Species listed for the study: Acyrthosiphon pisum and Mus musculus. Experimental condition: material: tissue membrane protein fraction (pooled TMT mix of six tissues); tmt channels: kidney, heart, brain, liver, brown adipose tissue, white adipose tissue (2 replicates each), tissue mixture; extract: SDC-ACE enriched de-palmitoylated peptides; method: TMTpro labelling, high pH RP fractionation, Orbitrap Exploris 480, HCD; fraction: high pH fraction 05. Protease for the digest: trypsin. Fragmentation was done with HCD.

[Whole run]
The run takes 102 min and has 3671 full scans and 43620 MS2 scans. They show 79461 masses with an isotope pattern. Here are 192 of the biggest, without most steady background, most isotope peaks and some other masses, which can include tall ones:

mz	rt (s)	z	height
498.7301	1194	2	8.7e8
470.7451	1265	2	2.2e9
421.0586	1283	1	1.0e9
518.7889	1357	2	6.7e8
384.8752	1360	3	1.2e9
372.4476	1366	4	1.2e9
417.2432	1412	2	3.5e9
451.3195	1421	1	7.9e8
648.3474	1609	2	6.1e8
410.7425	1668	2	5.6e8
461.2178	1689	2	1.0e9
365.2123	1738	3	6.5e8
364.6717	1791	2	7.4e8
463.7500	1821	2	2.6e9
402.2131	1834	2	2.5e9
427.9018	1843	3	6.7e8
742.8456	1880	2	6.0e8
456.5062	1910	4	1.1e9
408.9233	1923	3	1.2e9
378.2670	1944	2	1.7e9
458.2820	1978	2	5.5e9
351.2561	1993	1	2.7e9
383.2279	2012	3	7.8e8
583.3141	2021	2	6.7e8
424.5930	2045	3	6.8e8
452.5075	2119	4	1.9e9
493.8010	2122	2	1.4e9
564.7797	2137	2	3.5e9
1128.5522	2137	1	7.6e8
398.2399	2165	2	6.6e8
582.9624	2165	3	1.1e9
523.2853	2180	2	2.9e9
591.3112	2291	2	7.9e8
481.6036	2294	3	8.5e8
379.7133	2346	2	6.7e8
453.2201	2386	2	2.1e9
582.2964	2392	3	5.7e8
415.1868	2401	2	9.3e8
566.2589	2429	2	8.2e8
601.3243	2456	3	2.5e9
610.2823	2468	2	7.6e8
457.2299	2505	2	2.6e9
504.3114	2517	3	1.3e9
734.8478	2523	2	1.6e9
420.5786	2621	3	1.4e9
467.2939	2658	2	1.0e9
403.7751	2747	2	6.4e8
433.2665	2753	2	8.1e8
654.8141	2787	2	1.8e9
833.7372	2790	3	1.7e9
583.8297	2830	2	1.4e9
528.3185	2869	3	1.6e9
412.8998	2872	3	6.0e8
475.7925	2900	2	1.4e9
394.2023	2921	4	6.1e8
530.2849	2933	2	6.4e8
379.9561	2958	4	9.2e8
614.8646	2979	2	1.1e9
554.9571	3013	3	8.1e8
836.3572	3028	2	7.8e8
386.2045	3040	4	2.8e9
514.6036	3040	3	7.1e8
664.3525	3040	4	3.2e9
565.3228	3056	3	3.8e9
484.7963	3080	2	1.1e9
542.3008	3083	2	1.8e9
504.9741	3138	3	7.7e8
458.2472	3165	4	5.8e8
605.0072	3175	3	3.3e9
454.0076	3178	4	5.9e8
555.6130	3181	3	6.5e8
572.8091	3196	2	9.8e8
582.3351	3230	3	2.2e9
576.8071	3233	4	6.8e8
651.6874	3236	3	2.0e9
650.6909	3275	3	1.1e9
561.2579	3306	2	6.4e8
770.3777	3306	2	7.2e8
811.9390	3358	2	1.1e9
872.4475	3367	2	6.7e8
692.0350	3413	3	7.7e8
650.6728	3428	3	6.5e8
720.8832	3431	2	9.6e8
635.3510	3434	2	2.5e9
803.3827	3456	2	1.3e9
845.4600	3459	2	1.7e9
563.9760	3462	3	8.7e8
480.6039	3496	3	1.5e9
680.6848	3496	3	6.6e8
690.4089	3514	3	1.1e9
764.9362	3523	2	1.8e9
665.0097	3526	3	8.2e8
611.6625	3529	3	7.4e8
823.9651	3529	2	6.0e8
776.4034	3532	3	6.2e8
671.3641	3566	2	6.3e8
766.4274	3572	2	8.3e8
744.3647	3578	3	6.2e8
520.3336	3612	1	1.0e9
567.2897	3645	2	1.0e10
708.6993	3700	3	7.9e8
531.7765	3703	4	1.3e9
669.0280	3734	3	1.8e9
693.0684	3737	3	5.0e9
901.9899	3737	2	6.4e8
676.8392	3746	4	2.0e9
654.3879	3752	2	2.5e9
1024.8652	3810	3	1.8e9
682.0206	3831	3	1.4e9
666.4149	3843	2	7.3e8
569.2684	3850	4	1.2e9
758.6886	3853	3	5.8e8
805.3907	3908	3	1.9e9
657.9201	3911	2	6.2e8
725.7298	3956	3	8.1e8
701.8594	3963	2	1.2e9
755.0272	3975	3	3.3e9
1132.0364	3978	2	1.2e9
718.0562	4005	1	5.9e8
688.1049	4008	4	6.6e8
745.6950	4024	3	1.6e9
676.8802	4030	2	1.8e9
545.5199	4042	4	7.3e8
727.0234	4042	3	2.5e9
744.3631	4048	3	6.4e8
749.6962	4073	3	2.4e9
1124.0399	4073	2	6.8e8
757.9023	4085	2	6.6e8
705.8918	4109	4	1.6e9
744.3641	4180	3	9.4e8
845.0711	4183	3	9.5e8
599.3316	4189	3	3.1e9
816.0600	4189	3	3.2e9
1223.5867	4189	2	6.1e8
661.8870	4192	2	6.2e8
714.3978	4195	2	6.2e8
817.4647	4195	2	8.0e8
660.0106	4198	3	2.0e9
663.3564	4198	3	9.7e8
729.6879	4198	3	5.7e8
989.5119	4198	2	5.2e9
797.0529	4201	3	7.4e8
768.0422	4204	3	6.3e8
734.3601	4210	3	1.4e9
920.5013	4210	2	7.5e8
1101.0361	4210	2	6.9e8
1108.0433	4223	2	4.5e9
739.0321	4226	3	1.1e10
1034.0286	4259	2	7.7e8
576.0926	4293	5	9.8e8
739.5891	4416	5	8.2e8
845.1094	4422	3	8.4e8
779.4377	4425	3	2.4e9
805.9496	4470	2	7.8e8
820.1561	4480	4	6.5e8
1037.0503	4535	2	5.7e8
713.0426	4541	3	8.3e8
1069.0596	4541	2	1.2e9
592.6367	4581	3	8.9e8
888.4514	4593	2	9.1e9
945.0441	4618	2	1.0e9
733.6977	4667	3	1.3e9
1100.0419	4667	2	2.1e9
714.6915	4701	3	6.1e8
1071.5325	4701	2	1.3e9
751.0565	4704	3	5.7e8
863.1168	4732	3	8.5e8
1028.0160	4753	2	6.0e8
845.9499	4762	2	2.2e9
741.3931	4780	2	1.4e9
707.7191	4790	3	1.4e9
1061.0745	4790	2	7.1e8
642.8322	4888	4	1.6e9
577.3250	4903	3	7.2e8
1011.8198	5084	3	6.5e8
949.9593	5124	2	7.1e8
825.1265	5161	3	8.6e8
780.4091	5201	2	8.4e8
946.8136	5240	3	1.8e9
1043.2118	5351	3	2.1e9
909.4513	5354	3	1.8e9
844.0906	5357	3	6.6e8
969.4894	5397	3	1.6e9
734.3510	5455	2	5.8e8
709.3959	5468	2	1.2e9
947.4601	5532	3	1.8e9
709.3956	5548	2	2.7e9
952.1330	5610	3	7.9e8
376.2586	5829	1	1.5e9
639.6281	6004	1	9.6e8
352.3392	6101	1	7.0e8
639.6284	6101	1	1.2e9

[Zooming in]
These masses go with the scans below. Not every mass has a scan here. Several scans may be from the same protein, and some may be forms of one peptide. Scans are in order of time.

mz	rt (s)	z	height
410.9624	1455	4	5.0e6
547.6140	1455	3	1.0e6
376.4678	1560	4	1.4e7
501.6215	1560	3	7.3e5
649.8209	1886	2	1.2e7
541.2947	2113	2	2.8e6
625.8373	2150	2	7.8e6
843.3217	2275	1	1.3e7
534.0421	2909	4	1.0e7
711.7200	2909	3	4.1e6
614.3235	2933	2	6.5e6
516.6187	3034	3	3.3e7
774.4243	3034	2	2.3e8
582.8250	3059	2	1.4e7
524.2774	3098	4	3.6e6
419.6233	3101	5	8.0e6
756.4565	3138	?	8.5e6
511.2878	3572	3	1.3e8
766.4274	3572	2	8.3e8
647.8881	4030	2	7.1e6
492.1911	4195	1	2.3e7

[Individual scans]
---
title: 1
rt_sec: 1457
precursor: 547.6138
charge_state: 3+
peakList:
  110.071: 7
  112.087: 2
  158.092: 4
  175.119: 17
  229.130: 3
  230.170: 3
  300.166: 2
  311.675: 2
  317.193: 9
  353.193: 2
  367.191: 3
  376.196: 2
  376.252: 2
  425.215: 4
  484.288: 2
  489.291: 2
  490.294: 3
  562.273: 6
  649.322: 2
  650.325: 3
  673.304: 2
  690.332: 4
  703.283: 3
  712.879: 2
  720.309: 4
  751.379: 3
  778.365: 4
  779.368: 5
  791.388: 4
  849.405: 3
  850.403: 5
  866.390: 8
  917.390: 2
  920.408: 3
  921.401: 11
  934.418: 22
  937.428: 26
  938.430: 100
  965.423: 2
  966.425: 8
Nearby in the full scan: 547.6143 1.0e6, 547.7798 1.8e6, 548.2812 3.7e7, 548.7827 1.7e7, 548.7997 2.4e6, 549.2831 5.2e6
Suggested sequence: ESHRLQVTQHSYR, 99%
Fragment ions: 110.071 immonium H; 112.087 immonium R-17; 158.092 y1-17; 175.119 y1; 367.191 b6-18^2; 376.196 b6^2; 425.215 y3; 562.273 y4; 673.304 y5-17; 690.332 y5; 712.879 y11^2; 751.379 b6

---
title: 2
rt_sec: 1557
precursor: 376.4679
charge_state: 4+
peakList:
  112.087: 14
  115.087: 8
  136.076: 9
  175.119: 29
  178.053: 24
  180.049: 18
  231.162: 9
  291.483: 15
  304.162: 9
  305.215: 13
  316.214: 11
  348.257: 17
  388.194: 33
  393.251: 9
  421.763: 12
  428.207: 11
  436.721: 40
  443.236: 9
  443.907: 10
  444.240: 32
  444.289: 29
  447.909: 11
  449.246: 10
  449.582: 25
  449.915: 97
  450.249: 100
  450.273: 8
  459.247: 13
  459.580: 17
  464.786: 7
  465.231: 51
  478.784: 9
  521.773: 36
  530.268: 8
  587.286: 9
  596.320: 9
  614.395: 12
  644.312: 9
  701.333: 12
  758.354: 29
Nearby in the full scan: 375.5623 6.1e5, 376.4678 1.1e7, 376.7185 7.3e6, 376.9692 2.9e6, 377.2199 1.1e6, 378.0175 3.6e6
Suggested sequence: (tmtpro)-RLGPGGGGSRER, 99%
Fragment ions: 112.087 immonium R-17; 175.119 y1; 231.162 b1^2; 291.483 y9^3; 304.162 y2; 305.215 intact tag; 316.214 b3^2; 388.194 y8^2; 393.251 b5^2; 421.763 b6^2; 428.207 y9-17^2; 436.721 y9^2; 443.236 y3-17; 450.273 b7^2; 465.231 y10^2; 478.784 b8^2; 521.773 y11^2; 530.268 y4-17; 587.286 y5-17; 614.395 b3-17; 644.312 y6-17; 701.333 y7-17; 758.354 y8-17

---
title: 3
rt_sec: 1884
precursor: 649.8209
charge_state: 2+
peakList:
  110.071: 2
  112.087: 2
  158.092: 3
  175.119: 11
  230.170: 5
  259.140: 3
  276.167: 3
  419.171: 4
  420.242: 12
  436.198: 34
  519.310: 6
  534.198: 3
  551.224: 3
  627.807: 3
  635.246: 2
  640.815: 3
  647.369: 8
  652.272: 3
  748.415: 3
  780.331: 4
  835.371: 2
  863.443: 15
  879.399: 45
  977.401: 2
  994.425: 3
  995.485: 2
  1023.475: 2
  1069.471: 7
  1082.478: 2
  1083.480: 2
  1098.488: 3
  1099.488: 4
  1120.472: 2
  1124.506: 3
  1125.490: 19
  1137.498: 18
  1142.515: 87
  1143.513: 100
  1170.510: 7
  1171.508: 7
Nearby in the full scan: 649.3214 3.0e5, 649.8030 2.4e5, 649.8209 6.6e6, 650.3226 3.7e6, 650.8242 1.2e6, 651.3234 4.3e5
Suggested sequence: (tmtpro)-DVQTDC(cam)TR, 99%
Fragment ions: 112.087 immonium R-17; 158.092 y1-17; 175.119 y1; 259.140 y2-17; 276.167 y2; 419.171 y3-17; 420.242 b1; 436.198 y3; 519.310 b2; 534.198 y4-17; 551.224 y4; 635.246 y5-17; 640.815 prec-18^2; 647.369 b3; 652.272 y5; 748.415 b4; 780.331 y6; 863.443 b5; 879.399 y7; 995.485 a6; 1023.475 b6

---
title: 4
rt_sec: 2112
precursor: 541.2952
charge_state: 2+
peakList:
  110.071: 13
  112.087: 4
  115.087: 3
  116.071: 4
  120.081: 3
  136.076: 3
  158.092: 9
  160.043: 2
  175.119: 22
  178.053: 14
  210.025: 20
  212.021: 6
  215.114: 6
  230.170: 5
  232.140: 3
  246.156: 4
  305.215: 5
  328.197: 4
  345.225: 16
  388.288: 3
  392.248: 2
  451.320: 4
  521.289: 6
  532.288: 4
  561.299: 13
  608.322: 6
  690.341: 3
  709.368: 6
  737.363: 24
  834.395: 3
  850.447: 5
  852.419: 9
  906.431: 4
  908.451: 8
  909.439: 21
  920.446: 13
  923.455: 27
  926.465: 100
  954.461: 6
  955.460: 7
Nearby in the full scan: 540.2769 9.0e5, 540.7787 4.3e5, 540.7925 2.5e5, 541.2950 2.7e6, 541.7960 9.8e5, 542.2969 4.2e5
Suggested sequence: (tmtpro)-SESELGR, 99%
Fragment ions: 112.087 immonium R-17; 158.092 y1-17; 175.119 y1; 215.114 y2-17; 232.140 y2; 305.215 intact tag; 328.197 y3-17; 345.225 y3; 392.248 b1; 521.289 b2; 532.288 prec-18^2; 561.299 y5; 608.322 b3; 690.341 y6; 709.368 a4; 737.363 b4; 850.447 b5

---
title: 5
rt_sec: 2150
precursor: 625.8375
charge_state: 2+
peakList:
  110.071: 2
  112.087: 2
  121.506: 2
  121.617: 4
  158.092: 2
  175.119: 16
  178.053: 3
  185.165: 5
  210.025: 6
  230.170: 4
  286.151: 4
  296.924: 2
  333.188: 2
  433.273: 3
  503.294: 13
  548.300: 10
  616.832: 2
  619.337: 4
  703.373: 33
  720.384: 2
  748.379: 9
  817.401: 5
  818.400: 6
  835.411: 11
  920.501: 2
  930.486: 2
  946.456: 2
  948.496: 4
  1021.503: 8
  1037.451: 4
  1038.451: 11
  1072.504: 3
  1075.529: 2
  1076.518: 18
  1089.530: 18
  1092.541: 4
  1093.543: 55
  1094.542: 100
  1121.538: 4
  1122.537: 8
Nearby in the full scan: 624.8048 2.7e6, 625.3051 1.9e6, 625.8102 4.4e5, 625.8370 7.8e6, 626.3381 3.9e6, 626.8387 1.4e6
Suggested sequence: (tmtpro)-QDAESLQR, 99%
Fragment ions: 112.087 immonium R-17; 158.092 y1-17; 175.119 y1; 286.151 y2-17; 433.273 b1; 503.294 y4; 548.300 b2; 616.832 prec-18^2; 619.337 b3; 703.373 y6; 720.384 a4; 748.379 b4; 817.401 b5-18; 818.400 y7; 835.411 b5; 920.501 a6; 930.486 b6-18; 948.496 b6

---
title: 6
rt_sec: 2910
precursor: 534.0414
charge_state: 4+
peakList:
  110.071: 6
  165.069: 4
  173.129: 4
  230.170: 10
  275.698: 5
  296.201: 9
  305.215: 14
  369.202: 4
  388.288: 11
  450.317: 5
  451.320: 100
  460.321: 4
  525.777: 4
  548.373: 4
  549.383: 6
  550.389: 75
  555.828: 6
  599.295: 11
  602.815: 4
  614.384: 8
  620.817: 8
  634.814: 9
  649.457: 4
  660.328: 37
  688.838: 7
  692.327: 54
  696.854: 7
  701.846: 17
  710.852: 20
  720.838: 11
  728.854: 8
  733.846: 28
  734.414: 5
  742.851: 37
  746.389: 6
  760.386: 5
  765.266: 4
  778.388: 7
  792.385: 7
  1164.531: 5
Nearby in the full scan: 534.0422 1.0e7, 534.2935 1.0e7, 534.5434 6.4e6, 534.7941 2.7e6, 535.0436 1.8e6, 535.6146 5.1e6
Suggested sequence: K(tmtpro)WDRC(cam)M(ox)ADTVVK(tmtpro), 60% / (tmtpro)-KWDRC(cam)M(ox)ADTVVK(tmtpro), 30%
The peaks do not settle the modification site.
Fragment ions, assuming the first: 275.698 y2^2; 305.215 intact tag; 451.320 y1; 525.777 b5^2; 550.389 y2; 599.295 b6^2; 634.814 b7^2; 649.457 y3; 692.327 b8^2; 733.846 b9-18^2; 734.414 b3; 742.851 b9^2; 792.385 b10^2

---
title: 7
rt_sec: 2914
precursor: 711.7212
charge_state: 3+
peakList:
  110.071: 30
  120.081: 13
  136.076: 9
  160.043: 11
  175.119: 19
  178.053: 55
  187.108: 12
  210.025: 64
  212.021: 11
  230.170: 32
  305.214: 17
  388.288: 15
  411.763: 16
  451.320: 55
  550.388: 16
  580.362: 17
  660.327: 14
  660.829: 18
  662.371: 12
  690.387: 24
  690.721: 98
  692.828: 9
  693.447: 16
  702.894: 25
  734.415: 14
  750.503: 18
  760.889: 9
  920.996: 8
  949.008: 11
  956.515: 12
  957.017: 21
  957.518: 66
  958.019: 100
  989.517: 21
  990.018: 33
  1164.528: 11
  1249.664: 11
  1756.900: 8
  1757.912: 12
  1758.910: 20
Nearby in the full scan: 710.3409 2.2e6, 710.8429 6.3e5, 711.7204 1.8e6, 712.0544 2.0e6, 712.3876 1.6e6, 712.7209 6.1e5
Suggested sequence: K(tmtpro)WDRC(cam)M(ox)ADTVVK(tmtpro), 60% / (tmtpro)-KWDRC(cam)M(ox)ADTVVK(tmtpro), 10%
The peaks do not settle the modification site.
Fragment ions, assuming the first: 305.214 intact tag; 451.320 y1; 550.388 y2; 690.387 prec-64^3; 734.415 b3; 750.503 y4

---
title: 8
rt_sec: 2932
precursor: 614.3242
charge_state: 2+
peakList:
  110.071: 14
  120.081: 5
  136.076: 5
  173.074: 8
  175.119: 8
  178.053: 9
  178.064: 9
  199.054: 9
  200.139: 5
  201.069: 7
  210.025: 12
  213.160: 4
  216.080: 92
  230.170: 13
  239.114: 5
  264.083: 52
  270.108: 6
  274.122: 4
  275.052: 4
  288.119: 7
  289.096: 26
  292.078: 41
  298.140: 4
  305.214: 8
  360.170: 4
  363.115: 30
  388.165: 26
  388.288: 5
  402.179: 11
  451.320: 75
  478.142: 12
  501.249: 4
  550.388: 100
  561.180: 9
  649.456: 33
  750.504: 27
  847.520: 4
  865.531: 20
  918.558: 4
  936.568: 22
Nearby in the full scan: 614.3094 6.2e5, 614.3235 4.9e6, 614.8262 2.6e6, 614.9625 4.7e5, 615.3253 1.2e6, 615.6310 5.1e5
Suggested sequence: C(cam)MADTVVK(tmtpro), 99%
Fragment ions: 264.083 a2; 270.108 int ADT-18; 288.119 int ADT; 292.078 b2; 305.214 intact tag; 363.115 b3; 451.320 y1; 478.142 b4; 550.388 y2; 561.180 b5-18; 649.456 y3; 750.504 y4; 847.520 y5-18; 865.531 y5; 918.558 y6-18; 936.568 y6

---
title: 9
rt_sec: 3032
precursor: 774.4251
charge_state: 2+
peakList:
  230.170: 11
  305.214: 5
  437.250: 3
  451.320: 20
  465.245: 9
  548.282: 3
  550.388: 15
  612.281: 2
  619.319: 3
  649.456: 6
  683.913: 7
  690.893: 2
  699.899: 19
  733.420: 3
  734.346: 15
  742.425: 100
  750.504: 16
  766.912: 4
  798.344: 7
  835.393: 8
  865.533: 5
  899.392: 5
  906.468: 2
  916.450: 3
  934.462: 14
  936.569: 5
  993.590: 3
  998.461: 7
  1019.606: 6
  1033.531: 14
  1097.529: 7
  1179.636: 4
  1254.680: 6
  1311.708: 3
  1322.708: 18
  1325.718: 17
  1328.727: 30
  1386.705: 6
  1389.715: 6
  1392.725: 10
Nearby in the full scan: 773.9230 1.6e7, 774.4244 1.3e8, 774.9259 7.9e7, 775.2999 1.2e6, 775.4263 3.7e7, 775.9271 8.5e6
Against scan 8, this peptide measures about 320.20 Da heavier. Recurring here: scan 8's y1, y2, y3, y4, y5 and y6. Moved by the same mass: that scan's b2 to 612.281, b4 to 798.344.
Suggested sequence: (tmtpro)-C(cam)M(ox)ADTVVK(tmtpro), 99%
Fragment ions: 305.214 intact tag; 437.250 a1; 451.320 y1; 465.245 b1; 548.282 b2-64; 550.388 y2; 612.281 b2; 619.319 b3-64; 649.456 y3; 734.346 b4-64; 742.425 prec-64^2; 750.504 y4; 798.344 b4; 835.393 b5-64; 865.533 y5; 899.392 b5; 934.462 b6-64; 936.569 y6; 998.461 b6; 1019.606 y7-64; 1033.531 b7-64; 1097.529 b7

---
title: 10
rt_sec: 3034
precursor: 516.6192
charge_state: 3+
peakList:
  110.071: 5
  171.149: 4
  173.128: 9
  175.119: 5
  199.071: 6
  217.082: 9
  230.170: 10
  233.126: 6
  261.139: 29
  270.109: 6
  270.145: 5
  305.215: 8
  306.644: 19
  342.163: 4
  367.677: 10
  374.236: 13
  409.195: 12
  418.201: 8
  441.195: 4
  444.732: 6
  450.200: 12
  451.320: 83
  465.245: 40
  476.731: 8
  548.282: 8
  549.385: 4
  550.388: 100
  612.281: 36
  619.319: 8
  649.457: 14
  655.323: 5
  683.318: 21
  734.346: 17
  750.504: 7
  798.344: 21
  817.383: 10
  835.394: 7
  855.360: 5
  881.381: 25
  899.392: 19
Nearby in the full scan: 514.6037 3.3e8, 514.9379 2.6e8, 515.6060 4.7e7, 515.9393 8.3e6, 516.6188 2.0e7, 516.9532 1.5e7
Same neutral mass as scan 9, at another charge and at about the same time. The peaks in common include that scan's b1, b2, b4, b5, y1, y2, y3 and y4.
Suggested sequence: (tmtpro)-C(cam)M(ox)ADTVVK(tmtpro), 99%
Fragment ions: 199.071 int DT-18; 217.082 int DT; 305.215 intact tag; 451.320 y1; 465.245 b1; 548.282 b2-64; 550.388 y2; 612.281 b2; 619.319 b3-64; 649.457 y3; 655.323 a3; 683.318 b3; 734.346 b4-64; 750.504 y4; 798.344 b4; 835.394 b5-64; 881.381 b5-18; 899.392 b5

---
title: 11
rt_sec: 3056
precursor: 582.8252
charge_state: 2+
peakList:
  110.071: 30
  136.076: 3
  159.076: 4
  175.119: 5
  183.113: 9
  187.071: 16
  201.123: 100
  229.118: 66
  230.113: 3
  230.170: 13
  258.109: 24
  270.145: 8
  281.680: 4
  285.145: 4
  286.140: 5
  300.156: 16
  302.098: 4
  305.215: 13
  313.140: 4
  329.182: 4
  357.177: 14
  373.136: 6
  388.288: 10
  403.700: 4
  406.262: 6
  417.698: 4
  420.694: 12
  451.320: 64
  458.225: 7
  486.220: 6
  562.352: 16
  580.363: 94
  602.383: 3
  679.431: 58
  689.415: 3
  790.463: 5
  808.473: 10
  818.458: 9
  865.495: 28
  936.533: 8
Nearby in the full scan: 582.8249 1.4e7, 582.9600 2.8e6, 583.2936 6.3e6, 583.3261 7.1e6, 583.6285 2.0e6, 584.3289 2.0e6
Suggested sequence: DLAGEVEK(tmtpro), 99%
Fragment ions: 159.076 int GE-28; 187.071 int GE; 201.123 a2; 229.118 b2; 258.109 int AGE; 286.140 int GEV; 300.156 b3; 305.215 intact tag; 329.182 a4; 357.177 b4; 451.320 y1; 458.225 a5; 486.220 b5; 562.352 y2-18; 580.363 y2; 679.431 y3; 790.463 y4-18; 808.473 y4; 865.495 y5; 936.533 y6

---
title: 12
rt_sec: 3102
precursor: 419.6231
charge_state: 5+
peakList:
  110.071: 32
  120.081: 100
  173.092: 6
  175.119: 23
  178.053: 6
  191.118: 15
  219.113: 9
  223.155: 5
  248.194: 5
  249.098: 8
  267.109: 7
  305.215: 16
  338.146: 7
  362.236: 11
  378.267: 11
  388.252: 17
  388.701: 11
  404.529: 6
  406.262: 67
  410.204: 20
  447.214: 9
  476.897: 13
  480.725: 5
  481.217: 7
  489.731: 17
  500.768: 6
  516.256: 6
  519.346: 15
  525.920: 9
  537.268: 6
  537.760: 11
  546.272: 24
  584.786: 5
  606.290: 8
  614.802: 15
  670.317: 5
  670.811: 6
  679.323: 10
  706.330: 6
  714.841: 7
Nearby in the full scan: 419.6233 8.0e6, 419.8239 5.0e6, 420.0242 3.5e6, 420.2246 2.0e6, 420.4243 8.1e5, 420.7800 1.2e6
Suggested sequence: (tmtpro)-TIFAEHLSDEC(cam)RRR, 99%
Fragment ions: 110.071 immonium H; 120.081 immonium F; 175.119 y1; 191.118 int FA-28; 219.113 int FA; 249.098 int EH-18; 267.109 int EH; 305.215 intact tag; 338.146 int AEH; 378.267 a1; 388.701 y5^2; 406.262 b1; 410.204 y9^3; 476.897 y11^3; 480.725 y7-18^2; 481.217 y7-17^2; 489.731 y7^2; 519.346 b2; 525.920 y12^3; 537.268 y8-18^2; 537.760 y8-17^2; 546.272 y8^2; 606.290 y9-17^2; 614.802 y9^2; 670.317 y10-18^2; 670.811 y10-17^2; 679.323 y10^2; 706.330 y11-17^2; 714.841 y11^2

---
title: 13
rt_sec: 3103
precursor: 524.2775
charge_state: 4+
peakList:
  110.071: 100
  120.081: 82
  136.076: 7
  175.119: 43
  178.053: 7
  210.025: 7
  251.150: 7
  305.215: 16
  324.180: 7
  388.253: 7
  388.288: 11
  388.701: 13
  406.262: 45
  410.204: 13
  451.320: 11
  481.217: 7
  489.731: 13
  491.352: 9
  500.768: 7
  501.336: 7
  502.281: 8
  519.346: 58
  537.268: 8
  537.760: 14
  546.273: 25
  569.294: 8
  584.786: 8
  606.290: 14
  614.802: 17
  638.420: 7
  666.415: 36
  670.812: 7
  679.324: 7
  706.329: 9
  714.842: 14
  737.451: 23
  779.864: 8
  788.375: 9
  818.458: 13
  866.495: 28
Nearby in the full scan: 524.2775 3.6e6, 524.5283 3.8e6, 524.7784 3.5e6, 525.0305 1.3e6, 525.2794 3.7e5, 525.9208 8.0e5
The same neutral mass as scan 12, in a different charge state and at about the same time. Shared peaks include scan 12's y1, y5^2, y7^2, y8^2, y9^2, y9^3, y10^2 and y11^2.
Suggested sequence: (tmtpro)-TIFAEHLSDEC(cam)RRR, 99%
Fragment ions: 110.071 immonium H; 120.081 immonium F; 175.119 y1; 251.150 int HL; 305.215 intact tag; 324.180 y4^2; 388.701 y5^2; 406.262 b1; 410.204 y9^3; 481.217 y7-17^2; 489.731 y7^2; 491.352 a2; 501.336 b2-18; 502.281 b6^2; 519.346 b2; 537.268 y8-18^2; 537.760 y8-17^2; 546.273 y8^2; 606.290 y9-17^2; 614.802 y9^2; 638.420 a3; 666.415 b3; 670.812 y10-17^2; 679.324 y10^2; 706.329 y11-17^2; 714.842 y11^2; 737.451 b4; 779.864 y12-17^2; 788.375 y12^2; 866.495 b5

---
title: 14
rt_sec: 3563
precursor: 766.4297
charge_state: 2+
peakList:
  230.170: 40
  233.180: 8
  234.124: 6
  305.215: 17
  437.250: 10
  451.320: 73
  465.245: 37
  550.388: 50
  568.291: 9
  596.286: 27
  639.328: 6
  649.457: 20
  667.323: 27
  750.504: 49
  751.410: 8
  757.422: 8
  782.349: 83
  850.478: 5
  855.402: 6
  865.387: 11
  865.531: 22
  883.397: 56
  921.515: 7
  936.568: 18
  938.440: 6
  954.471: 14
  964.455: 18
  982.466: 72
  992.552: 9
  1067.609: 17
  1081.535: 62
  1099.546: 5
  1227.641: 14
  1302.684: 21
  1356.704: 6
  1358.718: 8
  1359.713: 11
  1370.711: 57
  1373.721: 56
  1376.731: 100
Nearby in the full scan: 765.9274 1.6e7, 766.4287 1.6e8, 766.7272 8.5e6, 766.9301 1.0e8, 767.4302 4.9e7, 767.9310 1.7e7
Compared with scan 8, the neutral mass is about 304.21 Da heavier. Recurring here: that scan's y1, y2, y3, y4, y5 and y6. Moved by the same mass: scan 8's b2 to 596.286, b3 to 667.323, b4 to 782.349.
Suggested sequence: (tmtpro)-C(cam)MADTVVK(tmtpro), 99%
Fragment ions: 305.215 intact tag; 437.250 a1; 451.320 y1; 465.245 b1; 550.388 y2; 568.291 a2; 596.286 b2; 639.328 a3; 649.457 y3; 667.323 b3; 750.504 y4; 757.422 prec-18^2; 782.349 b4; 855.402 a5; 865.387 b5-18; 865.531 y5; 883.397 b5; 936.568 y6; 954.471 a6; 964.455 b6-18; 982.466 b6; 1067.609 y7; 1081.535 b7

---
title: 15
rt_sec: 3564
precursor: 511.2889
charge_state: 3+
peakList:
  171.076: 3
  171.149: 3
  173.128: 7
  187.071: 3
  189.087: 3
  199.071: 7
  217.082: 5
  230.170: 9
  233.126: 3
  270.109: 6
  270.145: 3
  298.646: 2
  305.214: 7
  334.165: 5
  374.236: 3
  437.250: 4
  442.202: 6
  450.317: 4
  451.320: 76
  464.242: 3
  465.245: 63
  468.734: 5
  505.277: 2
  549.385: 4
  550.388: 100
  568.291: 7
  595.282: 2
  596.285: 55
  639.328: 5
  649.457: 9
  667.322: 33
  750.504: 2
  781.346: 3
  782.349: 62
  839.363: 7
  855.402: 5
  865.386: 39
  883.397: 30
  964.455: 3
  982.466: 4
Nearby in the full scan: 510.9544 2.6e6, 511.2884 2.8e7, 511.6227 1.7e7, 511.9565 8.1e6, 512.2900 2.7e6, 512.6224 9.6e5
Same neutral mass as scan 14, at another charge and at about the same time. Recurring here: that scan's b3, b4, b5, b6, y1, y2, y3 and y4.
Suggested sequence: (tmtpro)-C(cam)MADTVVK(tmtpro), 99%
Fragment ions: 187.071 int AD; 189.087 int DT-28; 199.071 int DT-18; 217.082 int DT; 305.214 intact tag; 437.250 a1; 451.320 y1; 465.245 b1; 550.388 y2; 568.291 a2; 596.285 b2; 639.328 a3; 649.457 y3; 667.322 b3; 750.504 y4; 782.349 b4; 855.402 a5; 865.386 b5-18; 883.397 b5; 964.455 b6-18; 982.466 b6

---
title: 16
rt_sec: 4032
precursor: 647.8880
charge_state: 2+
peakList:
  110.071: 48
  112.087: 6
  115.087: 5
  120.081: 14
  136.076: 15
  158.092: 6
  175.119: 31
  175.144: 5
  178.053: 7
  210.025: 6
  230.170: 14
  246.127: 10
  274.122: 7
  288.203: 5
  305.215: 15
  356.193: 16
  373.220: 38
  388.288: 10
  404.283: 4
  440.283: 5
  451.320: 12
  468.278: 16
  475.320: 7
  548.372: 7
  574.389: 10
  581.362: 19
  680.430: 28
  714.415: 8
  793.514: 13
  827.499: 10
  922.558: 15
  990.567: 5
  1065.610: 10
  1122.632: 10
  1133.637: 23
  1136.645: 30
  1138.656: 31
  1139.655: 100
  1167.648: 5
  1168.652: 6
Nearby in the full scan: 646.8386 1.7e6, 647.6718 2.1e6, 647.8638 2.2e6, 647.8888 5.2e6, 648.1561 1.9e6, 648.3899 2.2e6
Suggested sequence: (tmtpro)-YIVIEPTR, 99%
Fragment ions: 112.087 immonium R-17; 136.076 immonium Y; 158.092 y1-17; 175.119 y1; 305.215 intact tag; 356.193 y3-17; 373.220 y3; 440.283 a1; 468.278 b1; 581.362 b2; 680.430 b3; 714.415 y6; 793.514 b4; 827.499 y7; 922.558 b5

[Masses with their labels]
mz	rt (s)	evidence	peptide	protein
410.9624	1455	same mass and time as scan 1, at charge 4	ESHRLQVTQHSYR	Inpp5j
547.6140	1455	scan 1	ESHRLQVTQHSYR	Inpp5j
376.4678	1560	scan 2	(tmtpro)-RLGPGGGGSRER	Tmem11
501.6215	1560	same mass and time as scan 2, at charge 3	(tmtpro)-RLGPGGGGSRER	Tmem11
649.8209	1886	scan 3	(tmtpro)-DVQTDC(cam)TR	Inpp5j
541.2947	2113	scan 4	(tmtpro)-SESELGR	Micos10
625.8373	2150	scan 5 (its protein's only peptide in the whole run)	(tmtpro)-QDAESLQR	Fdps (rests on one peptide)
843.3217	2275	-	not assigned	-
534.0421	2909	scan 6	K(tmtpro)WDRC(cam)M(ox)ADTVVK(tmtpro) (site uncertain)	Micos10
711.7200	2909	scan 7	K(tmtpro)WDRC(cam)M(ox)ADTVVK(tmtpro) (uncertain)	Micos10, if the peptide is right
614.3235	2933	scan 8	C(cam)MADTVVK(tmtpro)	Micos10
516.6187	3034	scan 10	(tmtpro)-C(cam)M(ox)ADTVVK(tmtpro)	Micos10
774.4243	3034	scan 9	(tmtpro)-C(cam)M(ox)ADTVVK(tmtpro)	Micos10
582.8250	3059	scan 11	DLAGEVEK(tmtpro)	Ap1g1
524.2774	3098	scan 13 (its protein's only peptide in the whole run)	(tmtpro)-TIFAEHLSDEC(cam)RRR	Rpl3l (rests on one peptide)
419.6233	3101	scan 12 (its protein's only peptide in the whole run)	(tmtpro)-TIFAEHLSDEC(cam)RRR	Rpl3l (rests on one peptide)
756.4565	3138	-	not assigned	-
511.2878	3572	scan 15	(tmtpro)-C(cam)MADTVVK(tmtpro)	Micos10
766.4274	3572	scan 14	(tmtpro)-C(cam)MADTVVK(tmtpro)	Micos10
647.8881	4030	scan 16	(tmtpro)-YIVIEPTR	Tmem11
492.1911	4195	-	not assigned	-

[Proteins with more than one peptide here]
- Scans 1 and 3: 2 peptides of Phosphatidylinositol 4,5-bisphosphate 5-phosphatase A (Inpp5j, P59644). These scans cover residues 520-527 and 696-708 of its 1003 residues.
- Scans 2 and 16: 2 peptides of Transmembrane protein 11, mitochondrial (Tmem11, Q8BK08). These scans cover residues 8-19 and 57-64 of its 190 residues.
- Scans 4, 6, 8, 9, 10, 14 and 15: 3 peptides of MICOS complex subunit Mic10 (Micos10, Q7TNS2). These scans cover residues 2-20 of its 76 residues. Scan 7 may belong here too.